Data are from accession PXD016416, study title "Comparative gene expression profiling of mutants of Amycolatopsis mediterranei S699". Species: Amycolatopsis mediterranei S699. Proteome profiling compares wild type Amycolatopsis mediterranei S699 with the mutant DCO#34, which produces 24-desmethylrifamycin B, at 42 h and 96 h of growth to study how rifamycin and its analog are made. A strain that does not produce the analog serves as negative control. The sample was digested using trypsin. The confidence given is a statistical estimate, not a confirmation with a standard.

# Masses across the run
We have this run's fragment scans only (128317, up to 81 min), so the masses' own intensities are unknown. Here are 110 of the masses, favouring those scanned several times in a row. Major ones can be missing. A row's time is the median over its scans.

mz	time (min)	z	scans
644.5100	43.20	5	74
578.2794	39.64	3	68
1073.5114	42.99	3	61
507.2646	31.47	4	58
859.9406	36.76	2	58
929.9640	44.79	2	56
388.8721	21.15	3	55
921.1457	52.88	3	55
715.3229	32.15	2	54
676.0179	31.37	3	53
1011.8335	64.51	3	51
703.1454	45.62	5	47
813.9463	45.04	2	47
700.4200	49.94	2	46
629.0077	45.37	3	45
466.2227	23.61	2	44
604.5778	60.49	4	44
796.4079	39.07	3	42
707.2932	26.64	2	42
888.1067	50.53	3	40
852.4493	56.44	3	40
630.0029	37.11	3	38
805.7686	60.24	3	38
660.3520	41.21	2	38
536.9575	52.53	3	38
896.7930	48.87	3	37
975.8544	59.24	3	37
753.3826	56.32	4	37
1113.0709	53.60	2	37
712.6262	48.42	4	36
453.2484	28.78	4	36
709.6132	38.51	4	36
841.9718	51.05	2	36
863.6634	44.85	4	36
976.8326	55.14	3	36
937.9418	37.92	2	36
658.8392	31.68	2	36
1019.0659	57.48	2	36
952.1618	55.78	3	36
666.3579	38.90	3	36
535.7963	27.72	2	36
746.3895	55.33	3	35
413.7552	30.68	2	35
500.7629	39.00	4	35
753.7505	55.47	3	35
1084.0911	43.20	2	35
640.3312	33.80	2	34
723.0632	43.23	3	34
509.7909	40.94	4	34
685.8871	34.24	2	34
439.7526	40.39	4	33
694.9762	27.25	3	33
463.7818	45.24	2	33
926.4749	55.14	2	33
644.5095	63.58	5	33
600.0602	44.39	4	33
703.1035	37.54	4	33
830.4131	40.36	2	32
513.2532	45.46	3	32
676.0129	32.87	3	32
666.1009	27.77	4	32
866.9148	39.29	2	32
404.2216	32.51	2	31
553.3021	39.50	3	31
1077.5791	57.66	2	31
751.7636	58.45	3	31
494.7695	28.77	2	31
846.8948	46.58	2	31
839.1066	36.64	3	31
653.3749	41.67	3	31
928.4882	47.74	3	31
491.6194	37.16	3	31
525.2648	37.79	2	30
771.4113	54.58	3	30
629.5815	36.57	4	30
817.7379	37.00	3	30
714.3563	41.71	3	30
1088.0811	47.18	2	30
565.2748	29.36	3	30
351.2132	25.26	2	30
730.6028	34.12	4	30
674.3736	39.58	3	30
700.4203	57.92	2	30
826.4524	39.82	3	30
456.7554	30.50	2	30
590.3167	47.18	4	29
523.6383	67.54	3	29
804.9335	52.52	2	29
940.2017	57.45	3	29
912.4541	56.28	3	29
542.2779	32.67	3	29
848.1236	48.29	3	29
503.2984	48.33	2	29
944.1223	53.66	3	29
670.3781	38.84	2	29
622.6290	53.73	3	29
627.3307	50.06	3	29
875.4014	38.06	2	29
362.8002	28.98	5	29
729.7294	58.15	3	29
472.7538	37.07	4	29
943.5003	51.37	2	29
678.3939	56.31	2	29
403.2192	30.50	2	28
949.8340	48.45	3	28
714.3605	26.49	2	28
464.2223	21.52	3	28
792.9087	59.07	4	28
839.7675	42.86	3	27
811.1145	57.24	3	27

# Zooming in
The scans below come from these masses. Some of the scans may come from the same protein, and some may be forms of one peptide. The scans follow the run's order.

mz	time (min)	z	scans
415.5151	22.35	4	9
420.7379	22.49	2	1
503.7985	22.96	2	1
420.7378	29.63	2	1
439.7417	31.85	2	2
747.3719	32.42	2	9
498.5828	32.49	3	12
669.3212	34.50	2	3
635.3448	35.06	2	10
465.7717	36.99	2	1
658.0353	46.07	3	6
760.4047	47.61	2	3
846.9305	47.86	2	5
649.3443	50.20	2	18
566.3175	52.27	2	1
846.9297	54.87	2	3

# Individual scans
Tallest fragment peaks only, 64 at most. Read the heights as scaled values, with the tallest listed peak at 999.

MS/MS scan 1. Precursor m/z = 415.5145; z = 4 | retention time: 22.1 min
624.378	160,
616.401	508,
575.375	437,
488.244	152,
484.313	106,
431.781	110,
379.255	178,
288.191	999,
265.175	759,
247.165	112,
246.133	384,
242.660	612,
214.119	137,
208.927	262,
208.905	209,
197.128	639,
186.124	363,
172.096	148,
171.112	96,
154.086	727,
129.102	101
What each peak is: no ion series assigned
Best match: no confident match

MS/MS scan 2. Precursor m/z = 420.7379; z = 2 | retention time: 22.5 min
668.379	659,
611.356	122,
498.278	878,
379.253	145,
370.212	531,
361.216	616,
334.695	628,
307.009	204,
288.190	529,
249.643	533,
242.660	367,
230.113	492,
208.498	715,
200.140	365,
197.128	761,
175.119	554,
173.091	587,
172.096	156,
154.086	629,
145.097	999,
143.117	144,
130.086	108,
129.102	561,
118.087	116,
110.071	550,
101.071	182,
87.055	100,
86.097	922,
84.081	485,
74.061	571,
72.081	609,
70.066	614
What each peak is: 175.119 y1 +R, 361.216 y3 +SV, 498.278 y4 +H, 249.643 y4(2+), 611.356 y5 +L, 668.379 y6 +G, 334.695 y6(2+), 370.212 y7(2+) +A, 173.091 b2 +TA, 230.113 b3 +G, 74.061 a1, 145.097 a2, 72.081 V immonium, 86.097 L/I immonium, 110.071 H immonium
Best match: TAGLHSVR
Confidence in the match: secure
Source protein: Alpha/beta hydrolase (RAM_35650, A0A9R0P3H1)

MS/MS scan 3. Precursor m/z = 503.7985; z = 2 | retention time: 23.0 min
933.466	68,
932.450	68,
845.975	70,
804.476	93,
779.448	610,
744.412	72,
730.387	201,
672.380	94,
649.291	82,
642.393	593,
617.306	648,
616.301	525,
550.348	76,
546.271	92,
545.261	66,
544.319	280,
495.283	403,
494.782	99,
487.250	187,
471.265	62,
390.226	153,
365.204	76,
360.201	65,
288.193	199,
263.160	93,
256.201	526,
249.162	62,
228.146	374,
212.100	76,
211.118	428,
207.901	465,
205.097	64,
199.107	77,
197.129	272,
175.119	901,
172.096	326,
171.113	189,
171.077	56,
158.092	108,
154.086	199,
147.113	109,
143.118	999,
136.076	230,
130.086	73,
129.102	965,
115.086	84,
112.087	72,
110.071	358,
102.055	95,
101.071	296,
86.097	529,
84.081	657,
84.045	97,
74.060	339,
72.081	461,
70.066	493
What each peak is: 175.119 y1 +R, 642.393 y6, 779.448 y7 +H, 390.226 y7(2+), 228.146 b2 +AR, 365.204 b3 +H, 360.201 b7(2+), 158.092 y1-17, 211.118 b2-17, 495.283 precursor-17(2+), 70.066 P immonium, 72.081 V immonium, 74.060 T immonium, 86.097 L/I immonium, 110.071 H immonium, 112.087 R-17 immonium
Best match: ARHPVGTLR
Confidence in the match: uncertain
Source protein: Alpha/beta hydrolase (RAM_35650, A0A9R0P3H1), if the peptide is right

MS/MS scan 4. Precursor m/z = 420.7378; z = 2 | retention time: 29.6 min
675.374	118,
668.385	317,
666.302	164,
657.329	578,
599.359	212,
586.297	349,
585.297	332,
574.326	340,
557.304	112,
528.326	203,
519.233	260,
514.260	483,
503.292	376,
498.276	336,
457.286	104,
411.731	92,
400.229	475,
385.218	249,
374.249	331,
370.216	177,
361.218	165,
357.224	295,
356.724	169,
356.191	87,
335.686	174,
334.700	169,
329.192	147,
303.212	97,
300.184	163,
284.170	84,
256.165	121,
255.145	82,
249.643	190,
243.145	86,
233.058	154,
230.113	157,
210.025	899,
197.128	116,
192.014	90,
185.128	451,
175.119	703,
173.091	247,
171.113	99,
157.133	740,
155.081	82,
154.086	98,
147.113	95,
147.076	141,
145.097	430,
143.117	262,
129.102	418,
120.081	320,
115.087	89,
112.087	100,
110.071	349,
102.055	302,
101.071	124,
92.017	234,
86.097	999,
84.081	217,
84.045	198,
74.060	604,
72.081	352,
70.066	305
Same precursor as scan 2, but 7 min later. The peaks in common include that scan's b3, y1, y3, y4, y4(2+), y6, y6(2+) and y7(2+).
What each peak is: 175.119 y1 +R, 361.218 y3 +SV, 498.276 y4 +H, 249.643 y4(2+), 668.385 y6 +GL, 334.700 y6(2+), 370.216 y7(2+) +A, 173.091 b2 +TA, 230.113 b3 +G, 155.081 b2-18, 74.060 a1, 145.097 a2, 411.731 precursor-18(2+), 72.081 V immonium, 86.097 L/I immonium, 110.071 H immonium, 112.087 R-17 immonium
Best match: TAGLHSVR
Confidence in the match: secure
Source protein: Alpha/beta hydrolase (RAM_35650, A0A9R0P3H1)
Further peaks fit a co-eluting peptide: RLDEATAEAKR (3+), giving 303.212 y2, 374.249 y3, 385.218 b3, 503.292 y4, 514.260 b4, 574.326 y5, 585.297 b5, 675.374 y6

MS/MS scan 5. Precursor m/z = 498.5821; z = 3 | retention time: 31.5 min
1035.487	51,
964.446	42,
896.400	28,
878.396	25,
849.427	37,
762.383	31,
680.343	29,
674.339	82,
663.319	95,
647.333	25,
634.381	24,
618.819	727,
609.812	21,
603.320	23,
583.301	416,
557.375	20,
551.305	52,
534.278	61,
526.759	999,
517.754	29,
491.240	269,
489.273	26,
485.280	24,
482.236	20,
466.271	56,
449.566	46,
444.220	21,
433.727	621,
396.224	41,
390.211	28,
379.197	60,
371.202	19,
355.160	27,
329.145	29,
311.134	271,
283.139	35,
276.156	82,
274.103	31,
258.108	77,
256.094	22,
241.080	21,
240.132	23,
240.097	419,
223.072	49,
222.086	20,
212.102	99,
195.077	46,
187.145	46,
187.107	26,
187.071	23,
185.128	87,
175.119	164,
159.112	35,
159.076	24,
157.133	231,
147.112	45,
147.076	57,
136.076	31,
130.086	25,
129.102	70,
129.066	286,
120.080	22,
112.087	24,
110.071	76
What each peak is: 175.119 y1 +R, 551.305 y4 +GYR, 276.156 y4(2+), 680.343 y5 +E, 390.211 y6(2+) +V, 433.727 y7(2+) +S, 491.240 y8(2+) +D, 526.759 y9(2+) +A, 583.301 y10(2+) +I, 618.819 y11(2+) +A, 258.108 b2 +EQ, 329.145 b3 +A, 534.278 y4-17, 663.319 y5-17, 762.383 y6-17, 849.427 y7-17, 964.446 y8-17, 482.236 y8-18(2+), 1035.487 y9-17, 517.754 y9-18(2+), 609.812 y11-18(2+), 674.339 y12-17(2+), 240.097 b2-18, 241.080 b2-17, 311.134 b3-18, 157.133 internal AI-28, 159.076 internal AD-28, 159.112 internal SV-28, 185.128 internal AI, 187.071 internal AD, 187.107 internal SV, 256.094 internal ADS-18, 274.103 internal ADS, 112.087 R-17 immonium, 136.076 Y immonium
Best match: EQAIADSVEGYRR
Confidence in the match: secure
Source protein: Alpha/beta hydrolase (RAM_35650, A0A9R0P3H1)

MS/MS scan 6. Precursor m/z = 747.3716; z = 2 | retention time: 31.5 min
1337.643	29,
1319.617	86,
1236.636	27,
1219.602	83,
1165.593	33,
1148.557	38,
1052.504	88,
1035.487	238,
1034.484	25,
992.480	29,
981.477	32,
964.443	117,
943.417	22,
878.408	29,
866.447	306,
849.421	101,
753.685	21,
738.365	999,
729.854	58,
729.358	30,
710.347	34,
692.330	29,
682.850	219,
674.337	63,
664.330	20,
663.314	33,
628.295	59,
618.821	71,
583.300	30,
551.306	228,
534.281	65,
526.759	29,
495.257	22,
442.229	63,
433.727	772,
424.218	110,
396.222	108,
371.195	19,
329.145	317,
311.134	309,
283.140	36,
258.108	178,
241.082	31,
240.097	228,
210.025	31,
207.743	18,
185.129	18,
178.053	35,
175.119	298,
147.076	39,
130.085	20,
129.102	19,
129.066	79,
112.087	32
The same neutral mass as scan 5, at another charge and at about the same time. Recurring here: scan 5's b2, b3, y1, y4, y7(2+), y9(2+), y10(2+) and y11(2+).
What each peak is: 175.119 y1 +R, 551.306 y4 +GYR, 866.447 y7 +SVE, 433.727 y7(2+), 981.477 y8 +D, 1052.504 y9 +A, 526.759 y9(2+), 1165.593 y10 +I, 583.300 y10(2+), 1236.636 y11 +A, 618.821 y11(2+), 682.850 y12(2+) +Q, 258.108 b2 +EQ, 329.145 b3 +A, 442.229 b4 +I, 628.295 b6 +AD, 1319.617 b12, 534.281 y4-17, 663.314 y5-17, 849.421 y7-17, 964.443 y8-17, 1035.487 y9-17, 1148.557 y10-17, 1219.602 y11-17, 674.337 y12-17(2+), 240.097 b2-18, 241.082 b2-17, 311.134 b3-18, 424.218 b4-18, 495.257 b5-18, 738.365 precursor-18(2+), 185.129 internal AI, 371.195 internal AIAD, 112.087 R-17 immonium
Best match: EQAIADSVEGYRR
Confidence in the match: secure
Source protein: Alpha/beta hydrolase (RAM_35650, A0A9R0P3H1)

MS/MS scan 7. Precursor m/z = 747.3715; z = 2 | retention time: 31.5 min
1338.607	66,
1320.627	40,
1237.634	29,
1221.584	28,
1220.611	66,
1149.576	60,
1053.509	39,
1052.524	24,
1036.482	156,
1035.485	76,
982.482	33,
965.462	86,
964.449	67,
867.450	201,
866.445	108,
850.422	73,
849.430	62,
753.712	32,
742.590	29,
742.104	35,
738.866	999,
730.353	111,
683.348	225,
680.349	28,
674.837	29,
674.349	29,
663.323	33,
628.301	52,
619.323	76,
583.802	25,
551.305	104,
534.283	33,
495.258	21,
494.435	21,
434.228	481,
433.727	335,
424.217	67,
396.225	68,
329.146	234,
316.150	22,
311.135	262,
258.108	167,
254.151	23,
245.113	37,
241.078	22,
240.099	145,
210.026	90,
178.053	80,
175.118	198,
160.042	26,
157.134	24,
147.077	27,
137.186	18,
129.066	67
Same precursor as scan 6 and at about the same time. The peaks in common include that scan's b2, b3, b6, y1, y4, y7, y7(2+) and y9.
What each peak is: 175.118 y1 +R, 551.305 y4 +GYR, 680.349 y5 +E, 866.445 y7 +SV, 433.727 y7(2+), 1052.524 y9 +AD, 258.108 b2 +EQ, 329.146 b3 +A, 628.301 b6 +IAD, 534.283 y4-17, 663.323 y5-17, 849.430 y7-17, 964.449 y8-17, 1035.485 y9-17, 240.099 b2-18, 241.078 b2-17, 311.135 b3-18, 424.217 b4-18, 495.258 b5-18, 738.866 precursor-17(2+), 316.150 internal SVE
Best match: EQAIADSVEGYRR
Confidence in the match: secure
Source protein: Alpha/beta hydrolase (RAM_35650, A0A9R0P3H1)

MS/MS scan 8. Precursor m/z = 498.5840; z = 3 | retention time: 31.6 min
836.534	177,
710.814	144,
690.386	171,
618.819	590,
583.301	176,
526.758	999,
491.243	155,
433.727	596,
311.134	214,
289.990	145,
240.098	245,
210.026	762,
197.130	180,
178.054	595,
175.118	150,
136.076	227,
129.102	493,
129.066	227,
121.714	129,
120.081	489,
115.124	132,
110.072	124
Same neutral mass as scan 6, in a different charge state and at about the same time. The peaks in common include scan 6's y1, y7(2+), y9(2+), y10(2+) and y11(2+).
What each peak is: 175.118 y1 +R, 433.727 y7(2+), 491.243 y8(2+) +D, 526.758 y9(2+) +A, 583.301 y10(2+) +I, 618.819 y11(2+) +A, 240.098 b2-18, 311.134 b3-18, 136.076 Y immonium
Best match: EQAIADSVEGYRR
Confidence in the match: secure
Source protein: Alpha/beta hydrolase (RAM_35650, A0A9R0P3H1)

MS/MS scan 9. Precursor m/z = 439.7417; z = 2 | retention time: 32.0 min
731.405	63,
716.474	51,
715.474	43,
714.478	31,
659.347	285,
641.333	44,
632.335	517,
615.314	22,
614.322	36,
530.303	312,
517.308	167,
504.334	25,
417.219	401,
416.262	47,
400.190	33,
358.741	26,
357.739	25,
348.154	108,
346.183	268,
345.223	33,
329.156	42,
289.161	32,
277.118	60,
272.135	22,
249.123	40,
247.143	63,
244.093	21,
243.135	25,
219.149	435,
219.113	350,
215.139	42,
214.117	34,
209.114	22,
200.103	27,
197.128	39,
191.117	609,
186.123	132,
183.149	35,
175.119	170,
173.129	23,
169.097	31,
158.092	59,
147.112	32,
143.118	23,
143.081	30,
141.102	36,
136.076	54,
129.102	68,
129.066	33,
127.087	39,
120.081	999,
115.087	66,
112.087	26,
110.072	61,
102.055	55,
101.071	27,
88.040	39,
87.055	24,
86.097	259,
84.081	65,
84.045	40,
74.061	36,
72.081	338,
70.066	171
What each peak is: 175.119 y1 +R, 345.223 y3 +GL, 416.262 y4 +A, 517.308 y5 +T, 632.335 y6 +D, 731.405 y7 +V, 247.143 b2 +FV, 158.092 y1-17, 614.322 y6-18, 615.314 y6-17, 219.149 a2, 101.071 internal AG-28, 129.066 internal AG, 72.081 V immonium, 74.061 T immonium, 86.097 L/I immonium, 88.040 D immonium, 112.087 R-17 immonium, 120.081 F immonium
Best match: FVDTAGLR
Confidence in the match: secure
Source protein: GTPase Der (der, A0A9R0P1I5)

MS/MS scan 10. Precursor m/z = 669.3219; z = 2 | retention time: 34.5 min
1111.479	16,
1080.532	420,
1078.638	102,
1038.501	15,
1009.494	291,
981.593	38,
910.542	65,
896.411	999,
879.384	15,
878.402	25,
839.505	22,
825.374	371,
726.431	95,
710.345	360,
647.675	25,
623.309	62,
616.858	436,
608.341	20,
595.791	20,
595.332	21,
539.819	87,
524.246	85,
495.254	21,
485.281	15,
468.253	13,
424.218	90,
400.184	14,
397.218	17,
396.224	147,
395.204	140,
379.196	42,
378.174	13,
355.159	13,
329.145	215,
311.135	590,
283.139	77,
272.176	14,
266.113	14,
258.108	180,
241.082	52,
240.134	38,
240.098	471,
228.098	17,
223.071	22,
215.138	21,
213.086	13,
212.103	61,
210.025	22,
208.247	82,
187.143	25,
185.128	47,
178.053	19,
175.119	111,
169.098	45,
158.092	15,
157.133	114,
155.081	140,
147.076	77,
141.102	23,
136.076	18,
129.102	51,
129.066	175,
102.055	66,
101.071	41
Against scan 5, the neutral mass is about 156.10 Da lighter. The peaks in common include scan 5's b2, b3 and y1. Moved by the same mass: scan 5's y4 to 395.204 (y3 here), y5 to 524.246 (y4 here).
What each peak is: 175.119 y1 +R, 395.204 y3 +GY, 524.246 y4 +E, 623.309 y5 +V, 710.345 y6 +S, 825.374 y7 +D, 896.411 y8 +A, 1009.494 y9 +I, 1080.532 y10 +A, 258.108 b2 +EQ, 329.145 b3 +A, 158.092 y1-17, 378.174 y3-17, 878.402 y8-18, 879.384 y8-17, 595.791 y11-18(2+), 240.098 b2-18, 241.082 b2-17, 311.135 b3-18, 424.218 b4-18, 495.254 b5-18, 102.055 a1, 157.133 internal AI-28, 185.128 internal AI, 101.071 Q immonium, 136.076 Y immonium
Best match: EQAIADSVEGYR
Confidence in the match: secure
Source protein: Alpha/beta hydrolase (RAM_35650, A0A9R0P3H1)

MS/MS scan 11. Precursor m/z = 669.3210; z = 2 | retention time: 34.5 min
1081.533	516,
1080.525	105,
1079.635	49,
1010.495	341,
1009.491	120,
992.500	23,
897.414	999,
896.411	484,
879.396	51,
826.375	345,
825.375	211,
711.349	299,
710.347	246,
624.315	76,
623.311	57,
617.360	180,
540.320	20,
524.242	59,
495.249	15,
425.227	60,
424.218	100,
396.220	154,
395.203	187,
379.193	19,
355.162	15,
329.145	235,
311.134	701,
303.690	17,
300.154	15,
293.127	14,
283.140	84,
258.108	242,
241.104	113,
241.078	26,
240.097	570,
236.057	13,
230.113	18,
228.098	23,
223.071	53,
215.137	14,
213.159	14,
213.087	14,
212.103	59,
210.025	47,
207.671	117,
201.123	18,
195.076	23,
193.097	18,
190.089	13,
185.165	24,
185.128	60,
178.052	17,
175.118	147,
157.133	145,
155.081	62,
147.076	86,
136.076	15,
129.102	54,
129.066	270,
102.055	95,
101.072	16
The same precursor as scan 10 and at about the same time. Shared peaks include scan 10's y3, y4, y5, y6, y7, y8, y9 and y10.
What each peak is: 175.118 y1 +R, 395.203 y3 +GY, 524.242 y4 +E, 623.311 y5 +V, 710.347 y6 +S, 825.375 y7 +D, 896.411 y8 +A, 1009.491 y9 +I, 1080.525 y10 +A, 258.108 b2 +EQ, 329.145 b3 +A, 240.097 b2-18, 241.078 b2-17, 311.134 b3-18, 424.218 b4-18, 495.249 b5-18, 102.055 a1, 230.113 a2, 157.133 internal AI-28, 185.128 internal AI, 300.154 internal IAD, 101.072 Q immonium, 136.076 Y immonium
Best match: EQAIADSVEGYR
Confidence in the match: secure
Source protein: Alpha/beta hydrolase (RAM_35650, A0A9R0P3H1)

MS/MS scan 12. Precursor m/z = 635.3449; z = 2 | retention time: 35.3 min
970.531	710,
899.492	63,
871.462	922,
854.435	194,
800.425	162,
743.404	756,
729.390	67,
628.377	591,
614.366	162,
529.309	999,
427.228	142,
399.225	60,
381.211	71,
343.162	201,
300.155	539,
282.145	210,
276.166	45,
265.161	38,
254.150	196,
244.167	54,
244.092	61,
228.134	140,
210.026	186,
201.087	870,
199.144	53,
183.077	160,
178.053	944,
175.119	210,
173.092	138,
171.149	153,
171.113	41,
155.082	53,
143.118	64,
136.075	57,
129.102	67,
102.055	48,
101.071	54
What each peak is: 175.119 y1 +R, 276.166 y2 +T, 529.309 y5 +PGV, 628.377 y6 +V, 743.404 y7 +D, 871.462 y8 +Q, 970.531 y9 +V, 201.087 b2 +EA, 300.155 b3 +V, 399.225 b4 +V, 854.435 y8-17, 427.228 y8-18(2+), 183.077 b2-18, 282.145 b3-18, 381.211 b4-18, 102.055 a1, 173.092 a2, 143.118 internal AV-28, 155.082 internal PG, 171.113 internal AV, 171.149 internal VV-28, 199.144 internal VV, 228.134 internal VQ, 244.092 internal QD, 254.150 internal VPG, 343.162 internal VQD, 101.071 Q immonium
Best match: EAVVQDVPGVTR
Confidence in the match: secure
Source protein: GTPase Der (der, A0A9R0P1I5)

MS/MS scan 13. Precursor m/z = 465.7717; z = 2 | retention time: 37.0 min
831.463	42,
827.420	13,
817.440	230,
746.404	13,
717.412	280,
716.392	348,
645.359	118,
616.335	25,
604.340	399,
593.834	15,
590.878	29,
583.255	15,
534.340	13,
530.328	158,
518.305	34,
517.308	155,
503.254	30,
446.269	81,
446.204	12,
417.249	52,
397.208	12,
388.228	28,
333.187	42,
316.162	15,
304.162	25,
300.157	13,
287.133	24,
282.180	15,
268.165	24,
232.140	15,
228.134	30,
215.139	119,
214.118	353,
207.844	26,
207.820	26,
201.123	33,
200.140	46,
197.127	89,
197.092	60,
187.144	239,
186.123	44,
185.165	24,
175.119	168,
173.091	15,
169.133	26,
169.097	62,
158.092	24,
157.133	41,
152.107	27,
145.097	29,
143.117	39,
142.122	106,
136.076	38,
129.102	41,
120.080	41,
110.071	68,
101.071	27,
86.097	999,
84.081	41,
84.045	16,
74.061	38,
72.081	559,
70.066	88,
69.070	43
What each peak is: 175.119 y1 +R, 232.140 y2 +G, 333.187 y3 +T, 446.269 y4 +L, 517.308 y5 +A, 604.340 y6 +S, 831.463 y8 +NI, 214.118 b2 +VN, 158.092 y1-17, 316.162 y3-17, 197.092 b2-17, 397.208 b4-17, 186.123 a2, 200.140 internal NI-28, 201.123 internal IS, 228.134 internal NI, 72.081 V immonium, 74.061 T immonium, 86.097 L/I immonium
Best match: VNISALTGR
Confidence in the match: secure
Source protein: GTPase Der (der, A0A9R0P1I5)
Further peaks fit a co-eluting peptide: ITADLLER (2+), giving 215.139 b2, 304.162 y2, 530.328 y4, 645.359 y5, 716.392 y6, 817.440 y7

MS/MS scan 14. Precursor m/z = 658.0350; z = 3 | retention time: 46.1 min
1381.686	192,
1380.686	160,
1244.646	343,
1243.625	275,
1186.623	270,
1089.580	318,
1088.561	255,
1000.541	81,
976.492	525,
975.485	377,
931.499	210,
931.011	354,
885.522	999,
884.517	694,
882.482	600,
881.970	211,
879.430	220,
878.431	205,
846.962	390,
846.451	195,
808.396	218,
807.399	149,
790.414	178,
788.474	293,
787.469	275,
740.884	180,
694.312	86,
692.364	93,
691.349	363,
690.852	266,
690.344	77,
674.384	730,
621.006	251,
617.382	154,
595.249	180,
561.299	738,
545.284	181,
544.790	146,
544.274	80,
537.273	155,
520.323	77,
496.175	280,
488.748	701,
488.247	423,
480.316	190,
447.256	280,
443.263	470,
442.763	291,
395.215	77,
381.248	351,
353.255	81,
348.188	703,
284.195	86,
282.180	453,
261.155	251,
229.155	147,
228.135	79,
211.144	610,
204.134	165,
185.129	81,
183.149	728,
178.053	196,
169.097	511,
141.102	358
What each peak is: 204.134 y2 +GK, 261.155 y3 +G, 348.188 y4 +S, 447.256 y5 +V, 561.299 y6 +N, 674.384 y7 +I, 884.517 y9 +PL, 442.763 y9(2+), 690.344 y14(2+), 211.144 b2 +LP, 282.180 b3 +A, 544.790 b11(2+), 544.274 y6-17, 183.149 a2, 284.195 internal ALV, 381.248 internal PALV, 480.316 internal PALVV
Best match: LPALVVHGDADPLINVSGGK
Confidence in the match: secure
Source protein: Alpha/beta hydrolase (RAM_35650, A0A9R0P3H1)

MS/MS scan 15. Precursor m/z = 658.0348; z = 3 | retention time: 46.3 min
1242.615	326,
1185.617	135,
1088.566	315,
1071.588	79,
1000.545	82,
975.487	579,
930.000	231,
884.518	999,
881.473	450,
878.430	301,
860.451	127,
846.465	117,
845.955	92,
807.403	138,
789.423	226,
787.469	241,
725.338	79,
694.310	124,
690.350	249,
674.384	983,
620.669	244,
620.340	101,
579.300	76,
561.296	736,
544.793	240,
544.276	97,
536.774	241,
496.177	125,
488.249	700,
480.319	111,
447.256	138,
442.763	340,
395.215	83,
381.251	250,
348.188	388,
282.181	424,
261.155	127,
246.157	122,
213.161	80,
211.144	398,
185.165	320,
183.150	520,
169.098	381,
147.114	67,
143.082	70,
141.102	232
The same precursor as scan 14 and at about the same time. The peaks in common include scan 14's y3, y4, y5, y6, y7, y9, y9(2+) and y14(2+).
What each peak is: 147.114 y1 +K, 261.155 y3 +GG, 348.188 y4 +S, 447.256 y5 +V, 561.296 y6 +N, 674.384 y7 +I, 884.518 y9 +PL, 442.763 y9(2+), 1242.615 y13, 690.350 y14(2+) +H, 789.423 y16(2+) +VV, 845.955 y17(2+) +L, 881.473 y18(2+) +A, 930.000 y19(2+) +P, 620.340 y19(3+), 211.144 b2 +LP, 282.181 b3 +A, 787.469 b8, 1088.566 b11 +DAD, 544.793 b11(2+), 1185.617 b12 +P, 544.276 y6-17, 183.150 a2, 141.102 internal PA-28, 169.098 internal PA, 185.165 internal LV-28, 213.161 internal LV, 381.251 internal PALV, 480.319 internal PALVV
Best match: LPALVVHGDADPLINVSGGK
Confidence in the match: secure
Source protein: Alpha/beta hydrolase (RAM_35650, A0A9R0P3H1)

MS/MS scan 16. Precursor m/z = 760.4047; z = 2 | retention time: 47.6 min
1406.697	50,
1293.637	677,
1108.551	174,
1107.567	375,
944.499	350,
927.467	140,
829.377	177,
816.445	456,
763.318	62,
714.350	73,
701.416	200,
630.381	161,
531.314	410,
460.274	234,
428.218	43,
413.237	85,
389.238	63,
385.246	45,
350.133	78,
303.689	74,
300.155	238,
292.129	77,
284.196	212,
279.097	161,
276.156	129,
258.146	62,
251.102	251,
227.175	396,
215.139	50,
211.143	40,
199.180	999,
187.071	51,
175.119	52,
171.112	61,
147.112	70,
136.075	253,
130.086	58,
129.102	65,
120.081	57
What each peak is: 147.112 y1 +K, 276.156 y2 +E, 389.238 y3 +L, 460.274 y4 +A, 531.314 y5 +A, 630.381 y6 +V, 701.416 y7 +A, 816.445 y8 +D, 944.499 y9 +Q, 1107.567 y10 +Y, 1293.637 y12 +GE, 1406.697 y13 +L, 227.175 b2 +IL, 284.196 b3 +G, 413.237 b4 +E, 129.102 y1-18, 130.086 y1-17, 258.146 y2-18, 927.467 y9-17, 199.180 a2, 385.246 a4, 171.112 internal LG, 187.071 internal GE, 292.129 internal YQ, 300.155 internal LGE, 350.133 internal GEY, 136.075 Y immonium
Best match: ILGEYQDAVAALEK
Confidence in the match: secure
Source protein: Endoribonuclease YbeY (ybeY, A0A9R0UC08)

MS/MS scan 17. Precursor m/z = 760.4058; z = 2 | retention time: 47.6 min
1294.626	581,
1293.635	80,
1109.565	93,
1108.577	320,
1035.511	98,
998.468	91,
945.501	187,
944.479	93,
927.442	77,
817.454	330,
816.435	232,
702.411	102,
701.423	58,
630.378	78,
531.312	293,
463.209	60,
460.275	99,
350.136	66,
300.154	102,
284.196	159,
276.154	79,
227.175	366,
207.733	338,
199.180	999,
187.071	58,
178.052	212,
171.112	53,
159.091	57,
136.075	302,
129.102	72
Same precursor as scan 16 and at about the same time. Shared peaks include that scan's b3, y2, y4, y5, y6, y7, y8 and y12.
What each peak is: 276.154 y2 +EK, 460.275 y4 +AL, 531.312 y5 +A, 630.378 y6 +V, 701.423 y7 +A, 816.435 y8 +D, 1293.635 y12, 227.175 b2 +IL, 284.196 b3 +G, 129.102 y1-18, 199.180 a2, 171.112 internal LG, 187.071 internal GE, 300.154 internal LGE, 350.136 internal GEY, 136.075 Y immonium
Best match: ILGEYQDAVAALEK
Confidence in the match: secure
Source protein: Endoribonuclease YbeY (ybeY, A0A9R0UC08)

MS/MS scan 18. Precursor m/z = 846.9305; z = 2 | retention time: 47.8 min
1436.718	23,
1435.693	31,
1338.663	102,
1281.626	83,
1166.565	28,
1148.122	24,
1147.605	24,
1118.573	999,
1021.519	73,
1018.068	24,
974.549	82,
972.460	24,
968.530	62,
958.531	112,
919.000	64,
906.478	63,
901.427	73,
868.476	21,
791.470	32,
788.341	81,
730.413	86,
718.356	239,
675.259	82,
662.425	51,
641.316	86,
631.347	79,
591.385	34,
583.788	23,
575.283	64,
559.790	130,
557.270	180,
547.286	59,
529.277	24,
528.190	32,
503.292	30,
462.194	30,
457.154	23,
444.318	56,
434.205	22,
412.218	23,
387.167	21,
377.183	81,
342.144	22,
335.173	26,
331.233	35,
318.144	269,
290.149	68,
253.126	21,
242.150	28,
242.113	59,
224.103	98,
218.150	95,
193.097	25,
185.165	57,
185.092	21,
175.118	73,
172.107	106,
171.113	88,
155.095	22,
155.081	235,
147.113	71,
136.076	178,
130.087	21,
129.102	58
What each peak is: 147.113 y1 +K, 218.150 y2 +A, 331.233 y3 +L, 444.318 y4 +L, 591.385 y5 +F, 662.425 y6 +A, 791.470 y7 +E, 1021.519 y9 +DD, 1118.573 y10 +P, 559.790 y10(2+), 1281.626 y11 +Y, 641.316 y11(2+), 1338.663 y12 +G, 1435.693 y13 +P, 718.356 y13(2+), 171.113 b2 +LG, 412.218 b5 +SPG, 575.283 b6 +Y, 129.102 y1-18, 130.087 y1-17, 557.270 b6-18, 547.286 a6, 155.081 internal PG, 185.092 internal SP, 224.103 internal GSP-18, 242.113 internal GSP, 318.144 internal PGY, 457.154 internal PDDE, 528.190 internal PDDEA, 675.259 internal PDDEAF, 136.076 Y immonium
Best match: LGSPGYPDDEAFLLAK
Confidence in the match: secure
Source protein: Alpha/beta hydrolase (RAM_35650, A0A9R0P3H1)
Further peaks fit a co-eluting peptide: IQVEHTVTEEVTDVDLVQSQLR (3+), giving 175.118 y1, 242.150 b2, 503.292 y4, 631.347 y5, 958.531 y8, 1166.565 b10

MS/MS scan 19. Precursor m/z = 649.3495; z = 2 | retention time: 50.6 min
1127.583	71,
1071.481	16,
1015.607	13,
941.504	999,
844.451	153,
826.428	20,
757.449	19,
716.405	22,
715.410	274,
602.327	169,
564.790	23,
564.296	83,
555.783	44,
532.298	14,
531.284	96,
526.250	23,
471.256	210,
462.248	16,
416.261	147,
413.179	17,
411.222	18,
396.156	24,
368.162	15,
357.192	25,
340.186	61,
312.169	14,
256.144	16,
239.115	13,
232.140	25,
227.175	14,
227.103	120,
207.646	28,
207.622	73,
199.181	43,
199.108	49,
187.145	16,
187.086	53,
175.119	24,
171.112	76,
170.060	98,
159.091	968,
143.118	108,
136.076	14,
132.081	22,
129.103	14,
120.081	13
What each peak is: 175.119 y1 +R, 232.140 y2 +G, 416.261 y4 +AI, 531.284 y5 +D, 602.327 y6 +A, 715.410 y7 +L, 844.451 y8 +E, 941.504 y9 +P, 471.256 y9(2+), 1127.583 y10 +W, 564.296 y10(2+), 171.112 b2 +AV, 357.192 b3 +W, 462.248 y9-18(2+), 555.783 y10-17(2+), 143.118 a2, 199.108 internal PE-28, 227.103 internal PE, 340.186 internal PEL, 411.222 internal PELA, 413.179 internal WPE, 526.250 internal PELAD, 159.091 W immonium
Best match: AVWPELADAIGR
Confidence in the match: secure
Source protein: Alpha/beta hydrolase (RAM_35650, A0A9R0P3H1)

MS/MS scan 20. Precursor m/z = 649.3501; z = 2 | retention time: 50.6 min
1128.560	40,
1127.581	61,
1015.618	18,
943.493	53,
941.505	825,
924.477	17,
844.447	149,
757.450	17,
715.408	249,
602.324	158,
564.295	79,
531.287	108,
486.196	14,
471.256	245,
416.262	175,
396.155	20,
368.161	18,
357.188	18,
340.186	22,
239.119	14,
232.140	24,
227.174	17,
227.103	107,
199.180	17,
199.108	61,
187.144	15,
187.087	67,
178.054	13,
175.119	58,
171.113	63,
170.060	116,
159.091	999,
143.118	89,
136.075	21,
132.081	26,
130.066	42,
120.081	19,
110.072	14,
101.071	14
The same precursor as scan 19 and at about the same time. Recurring here: that scan's y5, y6, y7, y8, y9, y9(2+), y10 and y10(2+).
What each peak is: 175.119 y1 +R, 232.140 y2 +G, 416.262 y4 +AI, 531.287 y5 +D, 602.324 y6 +A, 715.408 y7 +L, 844.447 y8 +E, 941.505 y9 +P, 471.256 y9(2+), 1127.581 y10 +W, 564.295 y10(2+), 171.113 b2 +AV, 357.188 b3 +W, 924.477 y9-17, 143.118 a2, 199.108 internal PE-28, 227.103 internal PE, 340.186 internal PEL, 159.091 W immonium
Best match: AVWPELADAIGR
Confidence in the match: secure
Source protein: Alpha/beta hydrolase (RAM_35650, A0A9R0P3H1)

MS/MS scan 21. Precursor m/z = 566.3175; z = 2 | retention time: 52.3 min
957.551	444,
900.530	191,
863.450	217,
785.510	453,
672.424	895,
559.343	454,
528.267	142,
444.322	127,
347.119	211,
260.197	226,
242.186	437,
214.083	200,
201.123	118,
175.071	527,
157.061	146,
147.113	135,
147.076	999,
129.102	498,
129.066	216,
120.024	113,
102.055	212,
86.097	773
What each peak is: 147.113 y1 +K, 260.197 y2 +L, 444.322 y4 +AI, 559.343 y5 +D, 672.424 y6 +L, 785.510 y7 +L, 900.530 y8 +D, 957.551 y9 +G, 175.071 b2 +SS, 347.119 b4 +GD, 129.102 y1-18, 242.186 y2-18, 157.061 b2-18, 214.083 b3-18, 147.076 a2, 86.097 L/I immonium
Best match: SSGDLLDAILK
Confidence in the match: secure
Source protein: GTPase Der (der, A0A9R0P1I5)

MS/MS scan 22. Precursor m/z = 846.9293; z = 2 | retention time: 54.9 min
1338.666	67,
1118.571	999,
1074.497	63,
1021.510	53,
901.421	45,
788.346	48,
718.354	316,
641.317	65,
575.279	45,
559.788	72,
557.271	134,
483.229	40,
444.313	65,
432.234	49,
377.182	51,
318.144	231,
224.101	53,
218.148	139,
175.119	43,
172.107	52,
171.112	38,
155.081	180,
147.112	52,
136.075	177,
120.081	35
Same precursor as scan 18, but 7 min later. The peaks in common include that scan's y1, y2, y4, y9, y10, y10(2+), y11(2+) and y13(2+).
What each peak is: 147.112 y1 +K, 218.148 y2 +A, 444.313 y4 +LL, 1021.510 y9, 1118.571 y10 +P, 559.788 y10(2+), 641.317 y11(2+) +Y, 718.354 y13(2+) +PG, 171.112 b2 +LG, 575.279 b6, 557.271 b6-18, 155.081 internal PG, 318.144 internal PGY, 120.081 F immonium, 136.075 Y immonium
Best match: LGSPGYPDDEAFLLAK
Confidence in the match: secure
Source protein: Alpha/beta hydrolase (RAM_35650, A0A9R0P3H1)

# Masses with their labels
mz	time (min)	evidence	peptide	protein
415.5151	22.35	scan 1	unknown	-
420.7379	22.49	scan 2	TAGLHSVR	Alpha/beta hydrolase (A0A9R0P3H1)
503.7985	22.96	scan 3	ARHPVGTLR (uncertain)	Alpha/beta hydrolase (A0A9R0P3H1), if the peptide is right
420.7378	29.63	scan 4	TAGLHSVR	Alpha/beta hydrolase (A0A9R0P3H1)
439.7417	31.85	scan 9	FVDTAGLR	der
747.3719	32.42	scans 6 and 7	EQAIADSVEGYRR	Alpha/beta hydrolase (A0A9R0P3H1)
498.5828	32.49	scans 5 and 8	EQAIADSVEGYRR	Alpha/beta hydrolase (A0A9R0P3H1)
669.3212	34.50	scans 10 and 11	EQAIADSVEGYR	Alpha/beta hydrolase (A0A9R0P3H1)
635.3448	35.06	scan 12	EAVVQDVPGVTR	der
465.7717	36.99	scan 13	VNISALTGR	der
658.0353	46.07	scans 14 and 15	LPALVVHGDADPLINVSGGK	Alpha/beta hydrolase (A0A9R0P3H1)
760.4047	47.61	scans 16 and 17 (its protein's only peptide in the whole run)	ILGEYQDAVAALEK	ybeY (rests on one peptide)
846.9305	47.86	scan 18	LGSPGYPDDEAFLLAK	Alpha/beta hydrolase (A0A9R0P3H1)
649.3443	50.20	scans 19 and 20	AVWPELADAIGR	Alpha/beta hydrolase (A0A9R0P3H1)
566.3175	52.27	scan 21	SSGDLLDAILK	der
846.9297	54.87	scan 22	LGSPGYPDDEAFLLAK	Alpha/beta hydrolase (A0A9R0P3H1)

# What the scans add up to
- Scans 2, 4, 5, 6, 7, 8, 10, 11, 14, 15, 18, 19, 20 and 22: 6 peptides of Alpha/beta hydrolase (RAM_35650, A0A9R0P3H1). These scans cover residues 166-194, 222-249 and 273-284 of its 288 residues. Scan 3 may belong here too.
- Scans 9, 12, 13 and 21: 4 peptides of GTPase Der (der, A0A9R0P1I5). These scans cover residues 65-76, 188-198, 266-273 and 363-371 of its 486 residues.